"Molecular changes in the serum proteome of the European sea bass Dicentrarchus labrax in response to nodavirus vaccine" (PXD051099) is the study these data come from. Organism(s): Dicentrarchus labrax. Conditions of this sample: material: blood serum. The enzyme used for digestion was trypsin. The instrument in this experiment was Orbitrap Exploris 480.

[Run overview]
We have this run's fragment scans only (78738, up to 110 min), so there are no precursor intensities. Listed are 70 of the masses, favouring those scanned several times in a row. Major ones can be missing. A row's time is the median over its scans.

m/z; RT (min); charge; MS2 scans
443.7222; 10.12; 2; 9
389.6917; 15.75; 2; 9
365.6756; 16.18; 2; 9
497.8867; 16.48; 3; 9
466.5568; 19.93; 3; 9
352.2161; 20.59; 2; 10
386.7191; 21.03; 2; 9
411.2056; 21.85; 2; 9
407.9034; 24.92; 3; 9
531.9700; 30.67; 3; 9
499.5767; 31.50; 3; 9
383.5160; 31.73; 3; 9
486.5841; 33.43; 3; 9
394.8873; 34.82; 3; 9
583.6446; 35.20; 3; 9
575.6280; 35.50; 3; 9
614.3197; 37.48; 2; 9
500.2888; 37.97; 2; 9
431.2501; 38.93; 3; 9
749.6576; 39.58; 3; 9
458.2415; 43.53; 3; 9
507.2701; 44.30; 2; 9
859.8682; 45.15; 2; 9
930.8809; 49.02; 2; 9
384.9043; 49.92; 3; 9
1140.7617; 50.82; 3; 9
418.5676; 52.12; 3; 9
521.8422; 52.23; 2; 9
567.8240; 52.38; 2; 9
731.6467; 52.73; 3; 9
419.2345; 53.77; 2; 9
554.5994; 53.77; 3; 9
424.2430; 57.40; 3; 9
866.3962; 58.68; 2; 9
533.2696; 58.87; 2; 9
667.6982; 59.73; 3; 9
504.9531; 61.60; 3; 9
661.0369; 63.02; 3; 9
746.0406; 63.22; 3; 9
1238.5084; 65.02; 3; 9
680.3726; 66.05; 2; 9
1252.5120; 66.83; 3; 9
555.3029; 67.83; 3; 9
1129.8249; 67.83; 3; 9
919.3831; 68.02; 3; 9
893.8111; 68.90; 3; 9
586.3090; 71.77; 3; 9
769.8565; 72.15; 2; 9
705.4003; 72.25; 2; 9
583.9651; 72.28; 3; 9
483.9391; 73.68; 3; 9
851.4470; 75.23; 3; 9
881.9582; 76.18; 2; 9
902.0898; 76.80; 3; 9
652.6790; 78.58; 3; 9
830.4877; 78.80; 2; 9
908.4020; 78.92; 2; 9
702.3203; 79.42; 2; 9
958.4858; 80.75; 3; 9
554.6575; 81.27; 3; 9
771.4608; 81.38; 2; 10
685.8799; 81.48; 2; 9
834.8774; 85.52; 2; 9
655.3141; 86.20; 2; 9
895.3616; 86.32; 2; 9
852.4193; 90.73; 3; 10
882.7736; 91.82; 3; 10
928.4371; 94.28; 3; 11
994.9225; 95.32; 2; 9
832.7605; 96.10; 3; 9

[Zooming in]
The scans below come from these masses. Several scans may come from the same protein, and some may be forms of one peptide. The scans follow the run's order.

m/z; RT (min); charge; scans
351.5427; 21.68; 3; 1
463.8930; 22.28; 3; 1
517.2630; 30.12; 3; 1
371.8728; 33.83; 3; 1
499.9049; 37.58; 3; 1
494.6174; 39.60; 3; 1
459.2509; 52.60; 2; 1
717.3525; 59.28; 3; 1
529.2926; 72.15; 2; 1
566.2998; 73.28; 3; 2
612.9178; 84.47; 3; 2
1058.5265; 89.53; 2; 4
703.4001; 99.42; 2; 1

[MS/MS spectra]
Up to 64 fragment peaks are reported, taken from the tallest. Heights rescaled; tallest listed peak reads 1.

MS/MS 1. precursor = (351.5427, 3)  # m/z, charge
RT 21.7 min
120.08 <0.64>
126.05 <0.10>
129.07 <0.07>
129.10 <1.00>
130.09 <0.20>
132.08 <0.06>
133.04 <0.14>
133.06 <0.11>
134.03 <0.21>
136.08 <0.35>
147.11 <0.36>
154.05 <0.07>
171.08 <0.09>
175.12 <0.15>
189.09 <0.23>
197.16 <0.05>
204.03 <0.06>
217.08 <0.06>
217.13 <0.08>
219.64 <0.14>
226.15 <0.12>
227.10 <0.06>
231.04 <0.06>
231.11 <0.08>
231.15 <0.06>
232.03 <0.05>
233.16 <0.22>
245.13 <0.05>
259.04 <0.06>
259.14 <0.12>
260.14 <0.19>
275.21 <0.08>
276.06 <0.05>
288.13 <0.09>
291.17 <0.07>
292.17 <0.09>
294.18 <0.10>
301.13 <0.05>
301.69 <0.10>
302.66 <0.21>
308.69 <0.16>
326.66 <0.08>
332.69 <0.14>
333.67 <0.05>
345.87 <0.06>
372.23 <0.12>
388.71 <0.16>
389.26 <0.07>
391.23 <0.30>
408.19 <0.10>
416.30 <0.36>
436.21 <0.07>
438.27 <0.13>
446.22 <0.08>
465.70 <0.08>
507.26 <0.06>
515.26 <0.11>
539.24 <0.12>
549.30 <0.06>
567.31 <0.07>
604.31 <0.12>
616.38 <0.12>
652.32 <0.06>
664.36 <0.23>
Putative peptide: KFLPEYKK (very high)
Source protein: Coagulation factor VIII, procoagulant component (A0A8C4ERZ6)
Peak labels: 120.08 immonium F | 129.10 y(1)-H2O | 130.09 y(1)-NH3 | 136.08 immonium Y | 147.11 y(1) | 219.64 y(3)++ | 259.14 b(2)-NH3 | 275.21 y(2) | 332.69 y(5)++ | 345.87 prec-NH3+++ | 372.23 b(3)-NH3 | 389.26 b(3) | 438.27 y(3) | 549.30 y(4)-H2O | 567.31 y(4) | 664.36 y(5)

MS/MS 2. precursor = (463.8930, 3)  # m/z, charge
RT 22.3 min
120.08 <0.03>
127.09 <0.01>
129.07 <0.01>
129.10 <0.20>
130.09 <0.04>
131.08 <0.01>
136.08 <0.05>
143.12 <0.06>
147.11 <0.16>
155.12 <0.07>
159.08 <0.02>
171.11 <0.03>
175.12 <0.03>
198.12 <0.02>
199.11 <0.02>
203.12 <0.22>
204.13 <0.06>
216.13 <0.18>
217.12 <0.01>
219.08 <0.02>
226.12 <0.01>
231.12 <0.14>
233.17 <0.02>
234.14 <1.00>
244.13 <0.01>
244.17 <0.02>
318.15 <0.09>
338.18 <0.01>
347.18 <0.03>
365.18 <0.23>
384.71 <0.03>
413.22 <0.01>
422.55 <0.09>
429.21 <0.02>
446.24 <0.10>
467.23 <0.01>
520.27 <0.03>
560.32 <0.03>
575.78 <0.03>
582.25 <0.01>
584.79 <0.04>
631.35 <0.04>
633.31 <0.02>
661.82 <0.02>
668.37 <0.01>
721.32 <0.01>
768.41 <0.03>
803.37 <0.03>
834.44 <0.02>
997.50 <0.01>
Putative peptide: TGAYYSTVDKER (high)
Source protein: Coagulation factor VIII, procoagulant component (A0A8C4ERZ6)
Peak labels: 131.08 a(2) | 136.08 immonium Y | 159.08 b(2) | 175.12 y(1) | 834.44 y(7) | 997.50 y(8)

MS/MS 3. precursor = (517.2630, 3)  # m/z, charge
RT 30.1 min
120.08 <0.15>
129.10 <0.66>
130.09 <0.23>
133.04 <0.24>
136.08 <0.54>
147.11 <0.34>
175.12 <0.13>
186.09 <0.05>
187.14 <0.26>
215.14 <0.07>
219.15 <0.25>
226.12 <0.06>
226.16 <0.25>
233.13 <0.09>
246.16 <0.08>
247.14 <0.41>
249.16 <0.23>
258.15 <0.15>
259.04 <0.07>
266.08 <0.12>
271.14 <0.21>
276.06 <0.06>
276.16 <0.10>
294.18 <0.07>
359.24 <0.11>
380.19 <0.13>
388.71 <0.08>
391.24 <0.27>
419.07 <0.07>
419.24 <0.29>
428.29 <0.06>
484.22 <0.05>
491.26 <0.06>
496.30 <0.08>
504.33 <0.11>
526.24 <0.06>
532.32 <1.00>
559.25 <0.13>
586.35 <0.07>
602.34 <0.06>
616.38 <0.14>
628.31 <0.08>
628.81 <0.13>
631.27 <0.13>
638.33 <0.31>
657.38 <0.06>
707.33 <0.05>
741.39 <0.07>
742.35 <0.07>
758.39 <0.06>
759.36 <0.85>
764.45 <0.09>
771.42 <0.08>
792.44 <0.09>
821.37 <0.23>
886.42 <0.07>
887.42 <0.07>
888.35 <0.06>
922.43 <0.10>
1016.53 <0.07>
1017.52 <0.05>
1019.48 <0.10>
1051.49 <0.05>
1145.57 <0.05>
Putative peptide: LYQEGSTNAWRPK (very high)
Source protein: Coagulation factor VIII, procoagulant component (A0A8C4ERZ6)
Peak labels: 129.10 y(1)-H2O | 130.09 y(1)-NH3 | 136.08 immonium Y | 147.11 y(1) | 226.16 y(2)-H2O | 249.16 a(2) | 586.35 y(4) | 628.31 y(11)-H2O++ | 628.81 y(11)-NH3++ | 657.38 y(5) | 1016.53 y(9) | 1145.57 y(10)
Apparently also in the isolation window: RYVLPYPDRDEK (3+), giving 276.16 y(2) | 419.24 b(3) | 532.32 b(4) | 759.36 y(6) | 792.44 b(6) | 922.43 y(7) | 1019.48 y(8)

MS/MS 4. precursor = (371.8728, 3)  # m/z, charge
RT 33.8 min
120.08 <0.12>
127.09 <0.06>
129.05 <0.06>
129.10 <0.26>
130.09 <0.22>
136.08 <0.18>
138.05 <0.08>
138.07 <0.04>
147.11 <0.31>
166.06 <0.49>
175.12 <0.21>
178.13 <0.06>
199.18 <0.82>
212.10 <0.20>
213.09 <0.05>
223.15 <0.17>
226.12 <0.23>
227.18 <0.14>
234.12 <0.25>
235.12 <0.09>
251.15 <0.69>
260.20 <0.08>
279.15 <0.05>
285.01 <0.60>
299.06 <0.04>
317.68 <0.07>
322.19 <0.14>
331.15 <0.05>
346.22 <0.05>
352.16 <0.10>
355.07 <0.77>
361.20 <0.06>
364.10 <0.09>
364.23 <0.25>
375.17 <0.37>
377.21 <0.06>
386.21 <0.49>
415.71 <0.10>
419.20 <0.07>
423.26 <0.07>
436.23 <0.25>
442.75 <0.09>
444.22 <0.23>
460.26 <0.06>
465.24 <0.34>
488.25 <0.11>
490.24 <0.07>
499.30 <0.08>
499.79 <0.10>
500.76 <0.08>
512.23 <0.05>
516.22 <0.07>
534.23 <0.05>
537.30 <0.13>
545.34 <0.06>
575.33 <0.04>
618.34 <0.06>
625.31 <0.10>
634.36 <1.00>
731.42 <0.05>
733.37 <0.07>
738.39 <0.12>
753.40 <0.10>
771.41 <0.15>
Putative peptide: LLGPDKEWR (very high)
Source protein: Coagulation factor VIII, procoagulant component (A0A8C4ERZ6)
Peak labels: 175.12 y(1) | 199.18 a(2) | 227.18 b(2) | 361.20 y(2) | 377.21 b(7)++ | 415.71 y(6)++ | 444.22 y(7)++ | 490.24 y(3) | 500.76 y(8)++ | 618.34 y(4) | 733.37 y(5) | 753.40 b(7)
Apparently also in the isolation window: IIIHPNYIK (3+), giving 147.11 y(1) | 260.20 y(2) | 423.26 y(3) | 537.30 y(4) | 634.36 y(5) | 771.41 y(6)

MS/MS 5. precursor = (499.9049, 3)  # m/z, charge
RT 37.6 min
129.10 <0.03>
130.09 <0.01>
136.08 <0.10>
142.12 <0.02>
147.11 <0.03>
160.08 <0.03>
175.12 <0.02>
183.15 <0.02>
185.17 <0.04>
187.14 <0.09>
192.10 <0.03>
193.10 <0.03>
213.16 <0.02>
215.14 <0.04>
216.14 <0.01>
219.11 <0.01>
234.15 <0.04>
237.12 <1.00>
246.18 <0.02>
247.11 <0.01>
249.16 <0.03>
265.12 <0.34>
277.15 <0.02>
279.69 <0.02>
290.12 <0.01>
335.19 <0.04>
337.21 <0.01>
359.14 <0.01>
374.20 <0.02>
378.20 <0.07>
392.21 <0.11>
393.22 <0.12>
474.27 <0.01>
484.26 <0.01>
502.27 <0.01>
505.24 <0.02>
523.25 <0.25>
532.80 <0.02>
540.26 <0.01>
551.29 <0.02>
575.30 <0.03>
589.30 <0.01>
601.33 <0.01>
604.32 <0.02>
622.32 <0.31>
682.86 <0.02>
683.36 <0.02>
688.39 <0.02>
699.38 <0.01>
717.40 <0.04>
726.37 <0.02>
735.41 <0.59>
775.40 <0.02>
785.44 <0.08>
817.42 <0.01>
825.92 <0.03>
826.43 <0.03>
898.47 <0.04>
Putative peptide: unassigned
Some peaks fit a peptide that may have been co-isolated: TYLVMGTSK (2+), giving 147.11 y(1) | 234.15 y(2) | 265.12 b(2) | 335.19 y(3) | 378.20 b(3) | 392.21 y(4) | 523.25 y(5) | 622.32 y(6) | 735.41 y(7) | 898.47 y(8)

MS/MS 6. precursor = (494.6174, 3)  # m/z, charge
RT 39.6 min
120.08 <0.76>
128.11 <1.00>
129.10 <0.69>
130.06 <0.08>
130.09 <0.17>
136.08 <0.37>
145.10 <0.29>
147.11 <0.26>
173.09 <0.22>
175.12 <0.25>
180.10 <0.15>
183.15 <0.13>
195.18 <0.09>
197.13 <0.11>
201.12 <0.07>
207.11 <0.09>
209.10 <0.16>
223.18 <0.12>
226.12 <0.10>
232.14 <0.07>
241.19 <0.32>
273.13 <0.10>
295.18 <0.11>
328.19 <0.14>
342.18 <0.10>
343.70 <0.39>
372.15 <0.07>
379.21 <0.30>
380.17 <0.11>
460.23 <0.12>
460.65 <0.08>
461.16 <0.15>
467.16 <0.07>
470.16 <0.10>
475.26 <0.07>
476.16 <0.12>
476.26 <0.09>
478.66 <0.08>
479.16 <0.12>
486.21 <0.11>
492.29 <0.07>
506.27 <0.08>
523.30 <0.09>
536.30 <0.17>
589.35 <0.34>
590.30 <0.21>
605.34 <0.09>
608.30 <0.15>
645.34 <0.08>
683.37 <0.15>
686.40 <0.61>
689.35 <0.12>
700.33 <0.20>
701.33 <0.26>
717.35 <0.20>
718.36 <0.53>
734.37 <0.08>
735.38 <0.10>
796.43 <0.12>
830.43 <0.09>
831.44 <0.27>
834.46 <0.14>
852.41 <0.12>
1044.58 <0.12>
Putative peptide: VKGNHFIPPFVAR (very high)
Source protein: Coagulation factor VIII, procoagulant component (A0A8C4ERZ6)
Peak labels: 120.08 immonium F | 175.12 y(1) | 295.18 y(5)++ | 342.18 b(6)++ | 343.70 y(6)++ | 492.29 y(4) | 536.30 b(5) | 589.35 y(5) | 683.37 b(6) | 686.40 y(6) | 796.43 b(7)

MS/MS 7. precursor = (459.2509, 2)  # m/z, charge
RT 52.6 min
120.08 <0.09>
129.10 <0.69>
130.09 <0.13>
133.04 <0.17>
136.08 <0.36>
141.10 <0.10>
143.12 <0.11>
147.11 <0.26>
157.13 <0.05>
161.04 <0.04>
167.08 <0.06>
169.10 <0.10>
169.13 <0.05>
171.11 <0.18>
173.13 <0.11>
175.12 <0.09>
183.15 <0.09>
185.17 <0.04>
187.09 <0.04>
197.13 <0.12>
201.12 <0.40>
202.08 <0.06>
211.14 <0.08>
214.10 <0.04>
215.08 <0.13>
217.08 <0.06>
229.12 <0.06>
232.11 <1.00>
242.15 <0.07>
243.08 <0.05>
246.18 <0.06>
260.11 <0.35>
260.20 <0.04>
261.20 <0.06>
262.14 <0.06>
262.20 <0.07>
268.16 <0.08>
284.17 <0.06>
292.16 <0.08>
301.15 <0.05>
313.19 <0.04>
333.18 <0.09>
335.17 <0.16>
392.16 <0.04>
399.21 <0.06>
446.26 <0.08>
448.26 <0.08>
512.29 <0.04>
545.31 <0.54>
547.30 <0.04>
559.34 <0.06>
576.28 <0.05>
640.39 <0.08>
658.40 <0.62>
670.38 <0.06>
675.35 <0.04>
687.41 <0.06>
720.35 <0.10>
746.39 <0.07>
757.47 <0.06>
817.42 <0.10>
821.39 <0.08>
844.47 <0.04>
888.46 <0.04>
Putative peptide: C[Carbamidomethyl]VLPLGMK (very high)
Source protein: Coagulation factor VIII, procoagulant component (A0A8C4ERZ6)
Peak labels: 129.10 y(1)-H2O | 130.09 y(1)-NH3 | 133.04 a(1) | 143.12 LG-CO internal | 147.11 y(1) | 171.11 LG internal | 183.15 LP-CO internal | 211.14 LP internal | 232.11 a(2) | 260.11 b(2) | 268.16 PLG internal | 335.17 y(3) | 399.21 PLGM internal | 448.26 y(4) | 545.31 y(5) | 658.40 y(6) | 757.47 y(7)
Apparently also in the isolation window: DLQILADK (2+), giving 229.12 b(2) | 262.14 y(2) | 333.18 y(3) | 446.26 y(4) | 559.34 y(5) | 687.41 y(6)

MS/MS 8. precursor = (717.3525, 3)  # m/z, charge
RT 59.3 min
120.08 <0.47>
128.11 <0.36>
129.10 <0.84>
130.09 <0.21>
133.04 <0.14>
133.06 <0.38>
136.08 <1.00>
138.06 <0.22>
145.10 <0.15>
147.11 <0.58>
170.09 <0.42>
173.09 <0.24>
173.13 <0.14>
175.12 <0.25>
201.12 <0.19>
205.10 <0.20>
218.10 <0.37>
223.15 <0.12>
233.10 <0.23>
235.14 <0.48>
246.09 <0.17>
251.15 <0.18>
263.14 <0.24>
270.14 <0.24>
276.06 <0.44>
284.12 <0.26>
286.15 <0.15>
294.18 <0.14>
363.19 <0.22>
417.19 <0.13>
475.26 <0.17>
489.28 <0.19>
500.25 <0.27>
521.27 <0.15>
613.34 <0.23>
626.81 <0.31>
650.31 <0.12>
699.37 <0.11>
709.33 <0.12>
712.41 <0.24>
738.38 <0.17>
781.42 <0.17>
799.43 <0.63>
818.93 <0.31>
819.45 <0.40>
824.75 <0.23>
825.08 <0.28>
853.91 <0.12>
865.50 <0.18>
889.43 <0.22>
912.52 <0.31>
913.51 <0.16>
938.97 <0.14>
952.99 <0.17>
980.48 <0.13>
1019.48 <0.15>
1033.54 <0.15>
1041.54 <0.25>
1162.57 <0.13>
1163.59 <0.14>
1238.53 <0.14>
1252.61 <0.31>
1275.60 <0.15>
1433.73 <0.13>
Putative peptide: NMDDIKGTYAELSVLHSEK (very high)
Source protein: Hemoglobin, beta embryonic 1.3 (LOC127357134, A0A1L6V015) (or a close relative)
Peak labels: 129.10 y(1)-H2O | 130.09 y(1)-NH3 | 136.08 immonium Y | 147.11 y(1) | 173.09 y(3)-H2O++ | 218.10 a(2) | 246.09 b(2) | 363.19 y(3) | 500.25 y(4) | 613.34 y(5) | 712.41 y(6) | 781.42 y(14)++ | 799.43 y(7) | 912.52 y(8) | 952.99 y(17)++ | 1041.54 y(9) | 1238.53 b(11) | 1433.73 y(13)

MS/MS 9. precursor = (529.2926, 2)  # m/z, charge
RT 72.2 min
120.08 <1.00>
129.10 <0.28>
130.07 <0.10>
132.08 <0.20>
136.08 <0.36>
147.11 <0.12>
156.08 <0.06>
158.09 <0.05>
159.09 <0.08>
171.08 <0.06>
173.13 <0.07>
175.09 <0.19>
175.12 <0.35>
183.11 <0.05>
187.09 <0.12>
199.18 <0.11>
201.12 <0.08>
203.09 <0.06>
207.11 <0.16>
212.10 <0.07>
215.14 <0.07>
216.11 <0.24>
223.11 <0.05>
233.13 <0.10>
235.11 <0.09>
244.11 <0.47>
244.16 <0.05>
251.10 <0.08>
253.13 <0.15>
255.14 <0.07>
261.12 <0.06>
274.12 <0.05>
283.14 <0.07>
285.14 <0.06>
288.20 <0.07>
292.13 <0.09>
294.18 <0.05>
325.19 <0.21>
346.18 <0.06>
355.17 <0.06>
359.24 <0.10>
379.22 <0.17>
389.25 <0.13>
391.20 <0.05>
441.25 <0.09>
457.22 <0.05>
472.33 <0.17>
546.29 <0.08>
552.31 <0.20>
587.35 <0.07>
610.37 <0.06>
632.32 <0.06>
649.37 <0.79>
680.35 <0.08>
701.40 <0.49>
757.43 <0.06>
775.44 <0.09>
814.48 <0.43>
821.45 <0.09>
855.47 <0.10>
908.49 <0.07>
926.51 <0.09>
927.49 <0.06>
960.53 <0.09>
Putative peptide: GWINDIALR (very high)
Source protein: Coagulation factor VIII, procoagulant component (A0A8C4ERZ6)
Peak labels: 158.09 y(1)-NH3 | 159.09 immonium W | 175.12 y(1) | 216.11 a(2) | 244.11 b(2) | 288.20 y(2) | 294.18 y(5)++ | 359.24 y(3) | 472.33 y(4) | 587.35 y(5) | 701.40 y(6) | 814.48 y(7)

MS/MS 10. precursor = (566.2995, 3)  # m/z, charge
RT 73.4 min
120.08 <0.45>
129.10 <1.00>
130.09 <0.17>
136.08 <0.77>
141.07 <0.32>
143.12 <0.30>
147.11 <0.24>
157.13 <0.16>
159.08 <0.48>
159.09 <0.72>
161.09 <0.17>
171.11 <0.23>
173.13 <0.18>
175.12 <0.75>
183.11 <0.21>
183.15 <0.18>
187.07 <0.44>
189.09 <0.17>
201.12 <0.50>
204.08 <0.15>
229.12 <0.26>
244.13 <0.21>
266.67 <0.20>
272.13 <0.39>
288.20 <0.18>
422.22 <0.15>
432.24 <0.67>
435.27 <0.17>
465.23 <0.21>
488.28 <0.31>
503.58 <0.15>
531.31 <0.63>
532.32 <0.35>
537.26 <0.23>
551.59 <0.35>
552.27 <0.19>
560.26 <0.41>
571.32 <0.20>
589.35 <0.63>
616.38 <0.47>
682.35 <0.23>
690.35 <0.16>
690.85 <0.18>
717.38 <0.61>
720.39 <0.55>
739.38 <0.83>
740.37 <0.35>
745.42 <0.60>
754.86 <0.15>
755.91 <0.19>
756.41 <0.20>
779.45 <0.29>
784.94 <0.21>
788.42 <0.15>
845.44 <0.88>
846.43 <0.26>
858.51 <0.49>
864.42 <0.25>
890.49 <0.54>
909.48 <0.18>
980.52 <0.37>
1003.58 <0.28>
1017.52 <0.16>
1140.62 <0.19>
Putative peptide: GELQEHLGIMGPFIR (very high)
Source protein: Coagulation factor VIII, procoagulant component (A0A8C4ERZ6)
Peak labels: 120.08 immonium F | 159.08 a(2) | 175.12 y(1) | 187.07 b(2) | 266.67 y(4)++ | 288.20 y(2) | 435.27 y(3) | 532.32 y(4) | 589.35 y(5) | 690.85 y(12)-NH3++ | 720.39 y(6) | 755.91 y(13)++ | 756.41 y(13)++ 13C | 864.42 b(8) | 890.49 y(8) | 1003.58 y(9) | 1140.62 y(10)

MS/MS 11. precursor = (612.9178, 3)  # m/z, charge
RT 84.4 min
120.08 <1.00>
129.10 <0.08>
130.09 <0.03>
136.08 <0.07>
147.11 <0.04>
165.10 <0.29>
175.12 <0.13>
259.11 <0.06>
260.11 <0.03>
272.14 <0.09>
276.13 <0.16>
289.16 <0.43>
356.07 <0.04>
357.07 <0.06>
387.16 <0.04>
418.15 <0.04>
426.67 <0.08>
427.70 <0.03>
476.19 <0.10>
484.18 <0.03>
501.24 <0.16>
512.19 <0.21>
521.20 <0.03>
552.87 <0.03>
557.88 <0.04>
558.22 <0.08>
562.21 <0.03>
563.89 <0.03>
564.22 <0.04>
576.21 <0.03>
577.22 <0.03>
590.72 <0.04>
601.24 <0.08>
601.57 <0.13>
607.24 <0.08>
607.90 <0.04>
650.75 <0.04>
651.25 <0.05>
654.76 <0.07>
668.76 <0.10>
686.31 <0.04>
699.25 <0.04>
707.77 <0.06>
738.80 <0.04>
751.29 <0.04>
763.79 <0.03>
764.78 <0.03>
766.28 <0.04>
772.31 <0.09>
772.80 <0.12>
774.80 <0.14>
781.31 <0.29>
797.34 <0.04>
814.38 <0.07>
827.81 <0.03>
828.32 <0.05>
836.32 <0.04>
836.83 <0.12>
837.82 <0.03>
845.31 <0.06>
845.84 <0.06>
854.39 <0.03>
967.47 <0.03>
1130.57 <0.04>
Putative peptide: not identified

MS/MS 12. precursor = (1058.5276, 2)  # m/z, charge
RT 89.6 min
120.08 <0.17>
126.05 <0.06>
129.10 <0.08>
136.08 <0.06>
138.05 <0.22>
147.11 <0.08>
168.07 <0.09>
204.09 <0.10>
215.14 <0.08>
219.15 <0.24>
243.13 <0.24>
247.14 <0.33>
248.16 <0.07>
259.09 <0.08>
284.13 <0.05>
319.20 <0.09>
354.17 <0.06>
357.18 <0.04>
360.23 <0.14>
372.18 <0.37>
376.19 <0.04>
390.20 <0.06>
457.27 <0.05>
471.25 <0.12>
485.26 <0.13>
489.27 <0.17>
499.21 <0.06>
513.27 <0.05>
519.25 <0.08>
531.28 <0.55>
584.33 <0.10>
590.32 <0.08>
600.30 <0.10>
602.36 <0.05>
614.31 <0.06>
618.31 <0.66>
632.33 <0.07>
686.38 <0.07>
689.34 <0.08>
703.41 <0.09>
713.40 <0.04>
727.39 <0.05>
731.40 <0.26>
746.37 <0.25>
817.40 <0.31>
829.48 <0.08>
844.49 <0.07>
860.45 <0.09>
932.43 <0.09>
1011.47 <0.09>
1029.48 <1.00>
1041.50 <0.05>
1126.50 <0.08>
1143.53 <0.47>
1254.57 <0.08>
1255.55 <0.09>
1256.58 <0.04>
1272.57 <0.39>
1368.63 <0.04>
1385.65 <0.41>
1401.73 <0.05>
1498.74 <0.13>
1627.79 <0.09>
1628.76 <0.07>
Putative peptide: FVLEEILENPDAGASPDATK (moderate)
Peak labels: 120.08 immonium F | 129.10 y(1)-H2O | 147.11 y(1) | 215.14 LE-CO internal | 219.15 a(2) | 243.13 LE internal | 247.14 b(2) | 248.16 y(2) | 259.09 EE internal | 284.13 PDA internal | 319.20 y(3) | 354.17 LEE-H2O internal | 357.18 LEN internal | 360.23 b(3) | 372.18 LEE internal | 485.26 LEEI internal | 489.27 b(4) | 499.21 PDAGAS internal | 513.27 y(5)-H2O | 531.28 y(5) | 590.32 a(5) | 600.30 b(5)-H2O | 618.31 b(5) | 689.34 y(7) | 703.41 a(6) | 731.40 b(6) | 746.37 y(8) | 817.40 y(9) | 844.49 b(7) | 932.43 y(10) | 1011.47 y(11)-H2O | 1029.48 y(11) | 1126.50 y(12)-NH3 | 1143.53 y(12) | 1254.57 y(13)-H2O | 1255.55 y(13)-NH3 | 1272.57 y(13) | 1368.63 y(14)-NH3 | 1385.65 y(14) | 1498.74 b(14) | 1627.79 y(16)

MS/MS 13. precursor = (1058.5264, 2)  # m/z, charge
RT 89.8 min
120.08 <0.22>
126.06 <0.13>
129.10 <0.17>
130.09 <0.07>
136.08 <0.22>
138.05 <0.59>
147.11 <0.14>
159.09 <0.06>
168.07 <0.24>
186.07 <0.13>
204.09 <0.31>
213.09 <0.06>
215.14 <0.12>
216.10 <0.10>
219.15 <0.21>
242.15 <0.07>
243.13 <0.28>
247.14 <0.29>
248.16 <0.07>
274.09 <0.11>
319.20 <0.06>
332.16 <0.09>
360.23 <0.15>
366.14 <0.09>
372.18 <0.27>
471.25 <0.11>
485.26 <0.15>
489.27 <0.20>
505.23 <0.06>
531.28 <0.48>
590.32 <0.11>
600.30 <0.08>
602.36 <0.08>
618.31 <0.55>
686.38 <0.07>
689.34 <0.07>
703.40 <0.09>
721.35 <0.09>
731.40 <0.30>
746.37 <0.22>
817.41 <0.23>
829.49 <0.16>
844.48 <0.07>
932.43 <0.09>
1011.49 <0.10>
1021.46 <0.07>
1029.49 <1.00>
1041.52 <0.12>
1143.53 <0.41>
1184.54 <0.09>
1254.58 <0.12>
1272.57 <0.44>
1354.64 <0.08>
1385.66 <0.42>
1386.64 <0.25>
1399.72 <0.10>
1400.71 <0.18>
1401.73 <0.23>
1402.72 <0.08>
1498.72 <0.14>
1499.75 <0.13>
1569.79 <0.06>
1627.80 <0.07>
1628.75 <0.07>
Putative peptide: FVLEEILENPDAGASPDATK (moderate)
Peak labels: 120.08 immonium F | 129.10 y(1)-H2O | 130.09 y(1)-NH3 | 147.11 y(1) | 213.09 PD internal | 215.14 LE-CO internal | 216.10 GAS internal | 219.15 a(2) | 243.13 LE internal | 247.14 b(2) | 248.16 y(2) | 319.20 y(3) | 360.23 b(3) | 372.18 LEE internal | 471.25 VLEE internal | 485.26 LEEI internal | 489.27 b(4) | 531.28 y(5) | 590.32 a(5) | 600.30 b(5)-H2O | 618.31 b(5) | 689.34 y(7) | 731.40 b(6) | 746.37 y(8) | 817.41 y(9) | 844.48 b(7) | 932.43 y(10) | 1011.49 y(11)-H2O | 1029.49 y(11) | 1143.53 y(12) | 1272.57 y(13) | 1385.66 y(14) | 1498.72 b(14) | 1627.80 y(16)

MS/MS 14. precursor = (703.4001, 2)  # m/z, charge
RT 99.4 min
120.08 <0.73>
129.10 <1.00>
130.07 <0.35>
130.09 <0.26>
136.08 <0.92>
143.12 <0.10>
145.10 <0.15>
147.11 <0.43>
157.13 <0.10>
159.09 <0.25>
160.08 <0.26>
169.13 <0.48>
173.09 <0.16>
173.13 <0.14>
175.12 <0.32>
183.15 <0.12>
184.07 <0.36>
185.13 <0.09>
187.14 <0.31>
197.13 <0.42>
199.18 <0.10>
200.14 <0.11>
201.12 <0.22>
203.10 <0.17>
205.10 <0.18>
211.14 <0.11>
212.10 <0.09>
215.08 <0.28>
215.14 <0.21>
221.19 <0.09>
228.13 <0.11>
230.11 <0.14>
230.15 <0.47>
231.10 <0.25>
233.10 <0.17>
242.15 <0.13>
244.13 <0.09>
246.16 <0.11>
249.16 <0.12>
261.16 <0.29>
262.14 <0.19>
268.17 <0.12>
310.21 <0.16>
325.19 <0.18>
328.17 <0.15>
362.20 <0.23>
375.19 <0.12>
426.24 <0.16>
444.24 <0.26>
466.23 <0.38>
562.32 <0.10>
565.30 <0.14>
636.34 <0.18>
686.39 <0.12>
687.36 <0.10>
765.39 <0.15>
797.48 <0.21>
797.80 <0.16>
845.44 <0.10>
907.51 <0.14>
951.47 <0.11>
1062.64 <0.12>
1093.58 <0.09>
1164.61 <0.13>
Putative peptide: TEINDLLTVIFK (high)
Source protein: Coagulation factor VIII, procoagulant component (A0A8C4ERZ6)
Peak labels: 120.08 immonium F | 129.10 y(1)-H2O | 130.09 y(1)-NH3 | 147.11 y(1) | 203.10 a(2) | 231.10 b(2) | 1062.64 y(9)

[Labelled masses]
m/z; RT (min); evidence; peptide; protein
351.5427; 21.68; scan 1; KFLPEYKK; Coagulation factor VIII, procoagulant component (A0A8C4ERZ6)
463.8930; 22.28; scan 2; TGAYYSTVDKER; Coagulation factor VIII, procoagulant component (A0A8C4ERZ6)
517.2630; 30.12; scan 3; LYQEGSTNAWRPK; Coagulation factor VIII, procoagulant component (A0A8C4ERZ6)
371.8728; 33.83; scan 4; LLGPDKEWR; Coagulation factor VIII, procoagulant component (A0A8C4ERZ6)
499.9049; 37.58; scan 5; no label; -
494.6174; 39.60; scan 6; VKGNHFIPPFVAR; Coagulation factor VIII, procoagulant component (A0A8C4ERZ6)
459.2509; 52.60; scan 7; C[Carbamidomethyl]VLPLGMK; Coagulation factor VIII, procoagulant component (A0A8C4ERZ6)
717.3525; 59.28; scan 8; NMDDIKGTYAELSVLHSEK; Hemoglobin, beta embryonic 1.3 (A0A1L6V015) (or a close relative)
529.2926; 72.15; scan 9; GWINDIALR; Coagulation factor VIII, procoagulant component (A0A8C4ERZ6)
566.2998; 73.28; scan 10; GELQEHLGIMGPFIR; Coagulation factor VIII, procoagulant component (A0A8C4ERZ6)
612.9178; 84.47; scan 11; no label; -
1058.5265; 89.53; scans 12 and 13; FVLEEILENPDAGASPDATK (uncertain); -
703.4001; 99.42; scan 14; TEINDLLTVIFK; Coagulation factor VIII, procoagulant component (A0A8C4ERZ6)

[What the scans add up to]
- Scans 1, 2, 3, 4, 6, 7, 9, 10 and 14: 9 peptides of Coagulation factor VIII, procoagulant component (A0A8C4ERZ6). These scans cover residues 302-310, 736-743, 761-787, 854-865, 1041-1048, 1155-1167, 1230-1242 and 1334-1342 of its 1354 residues.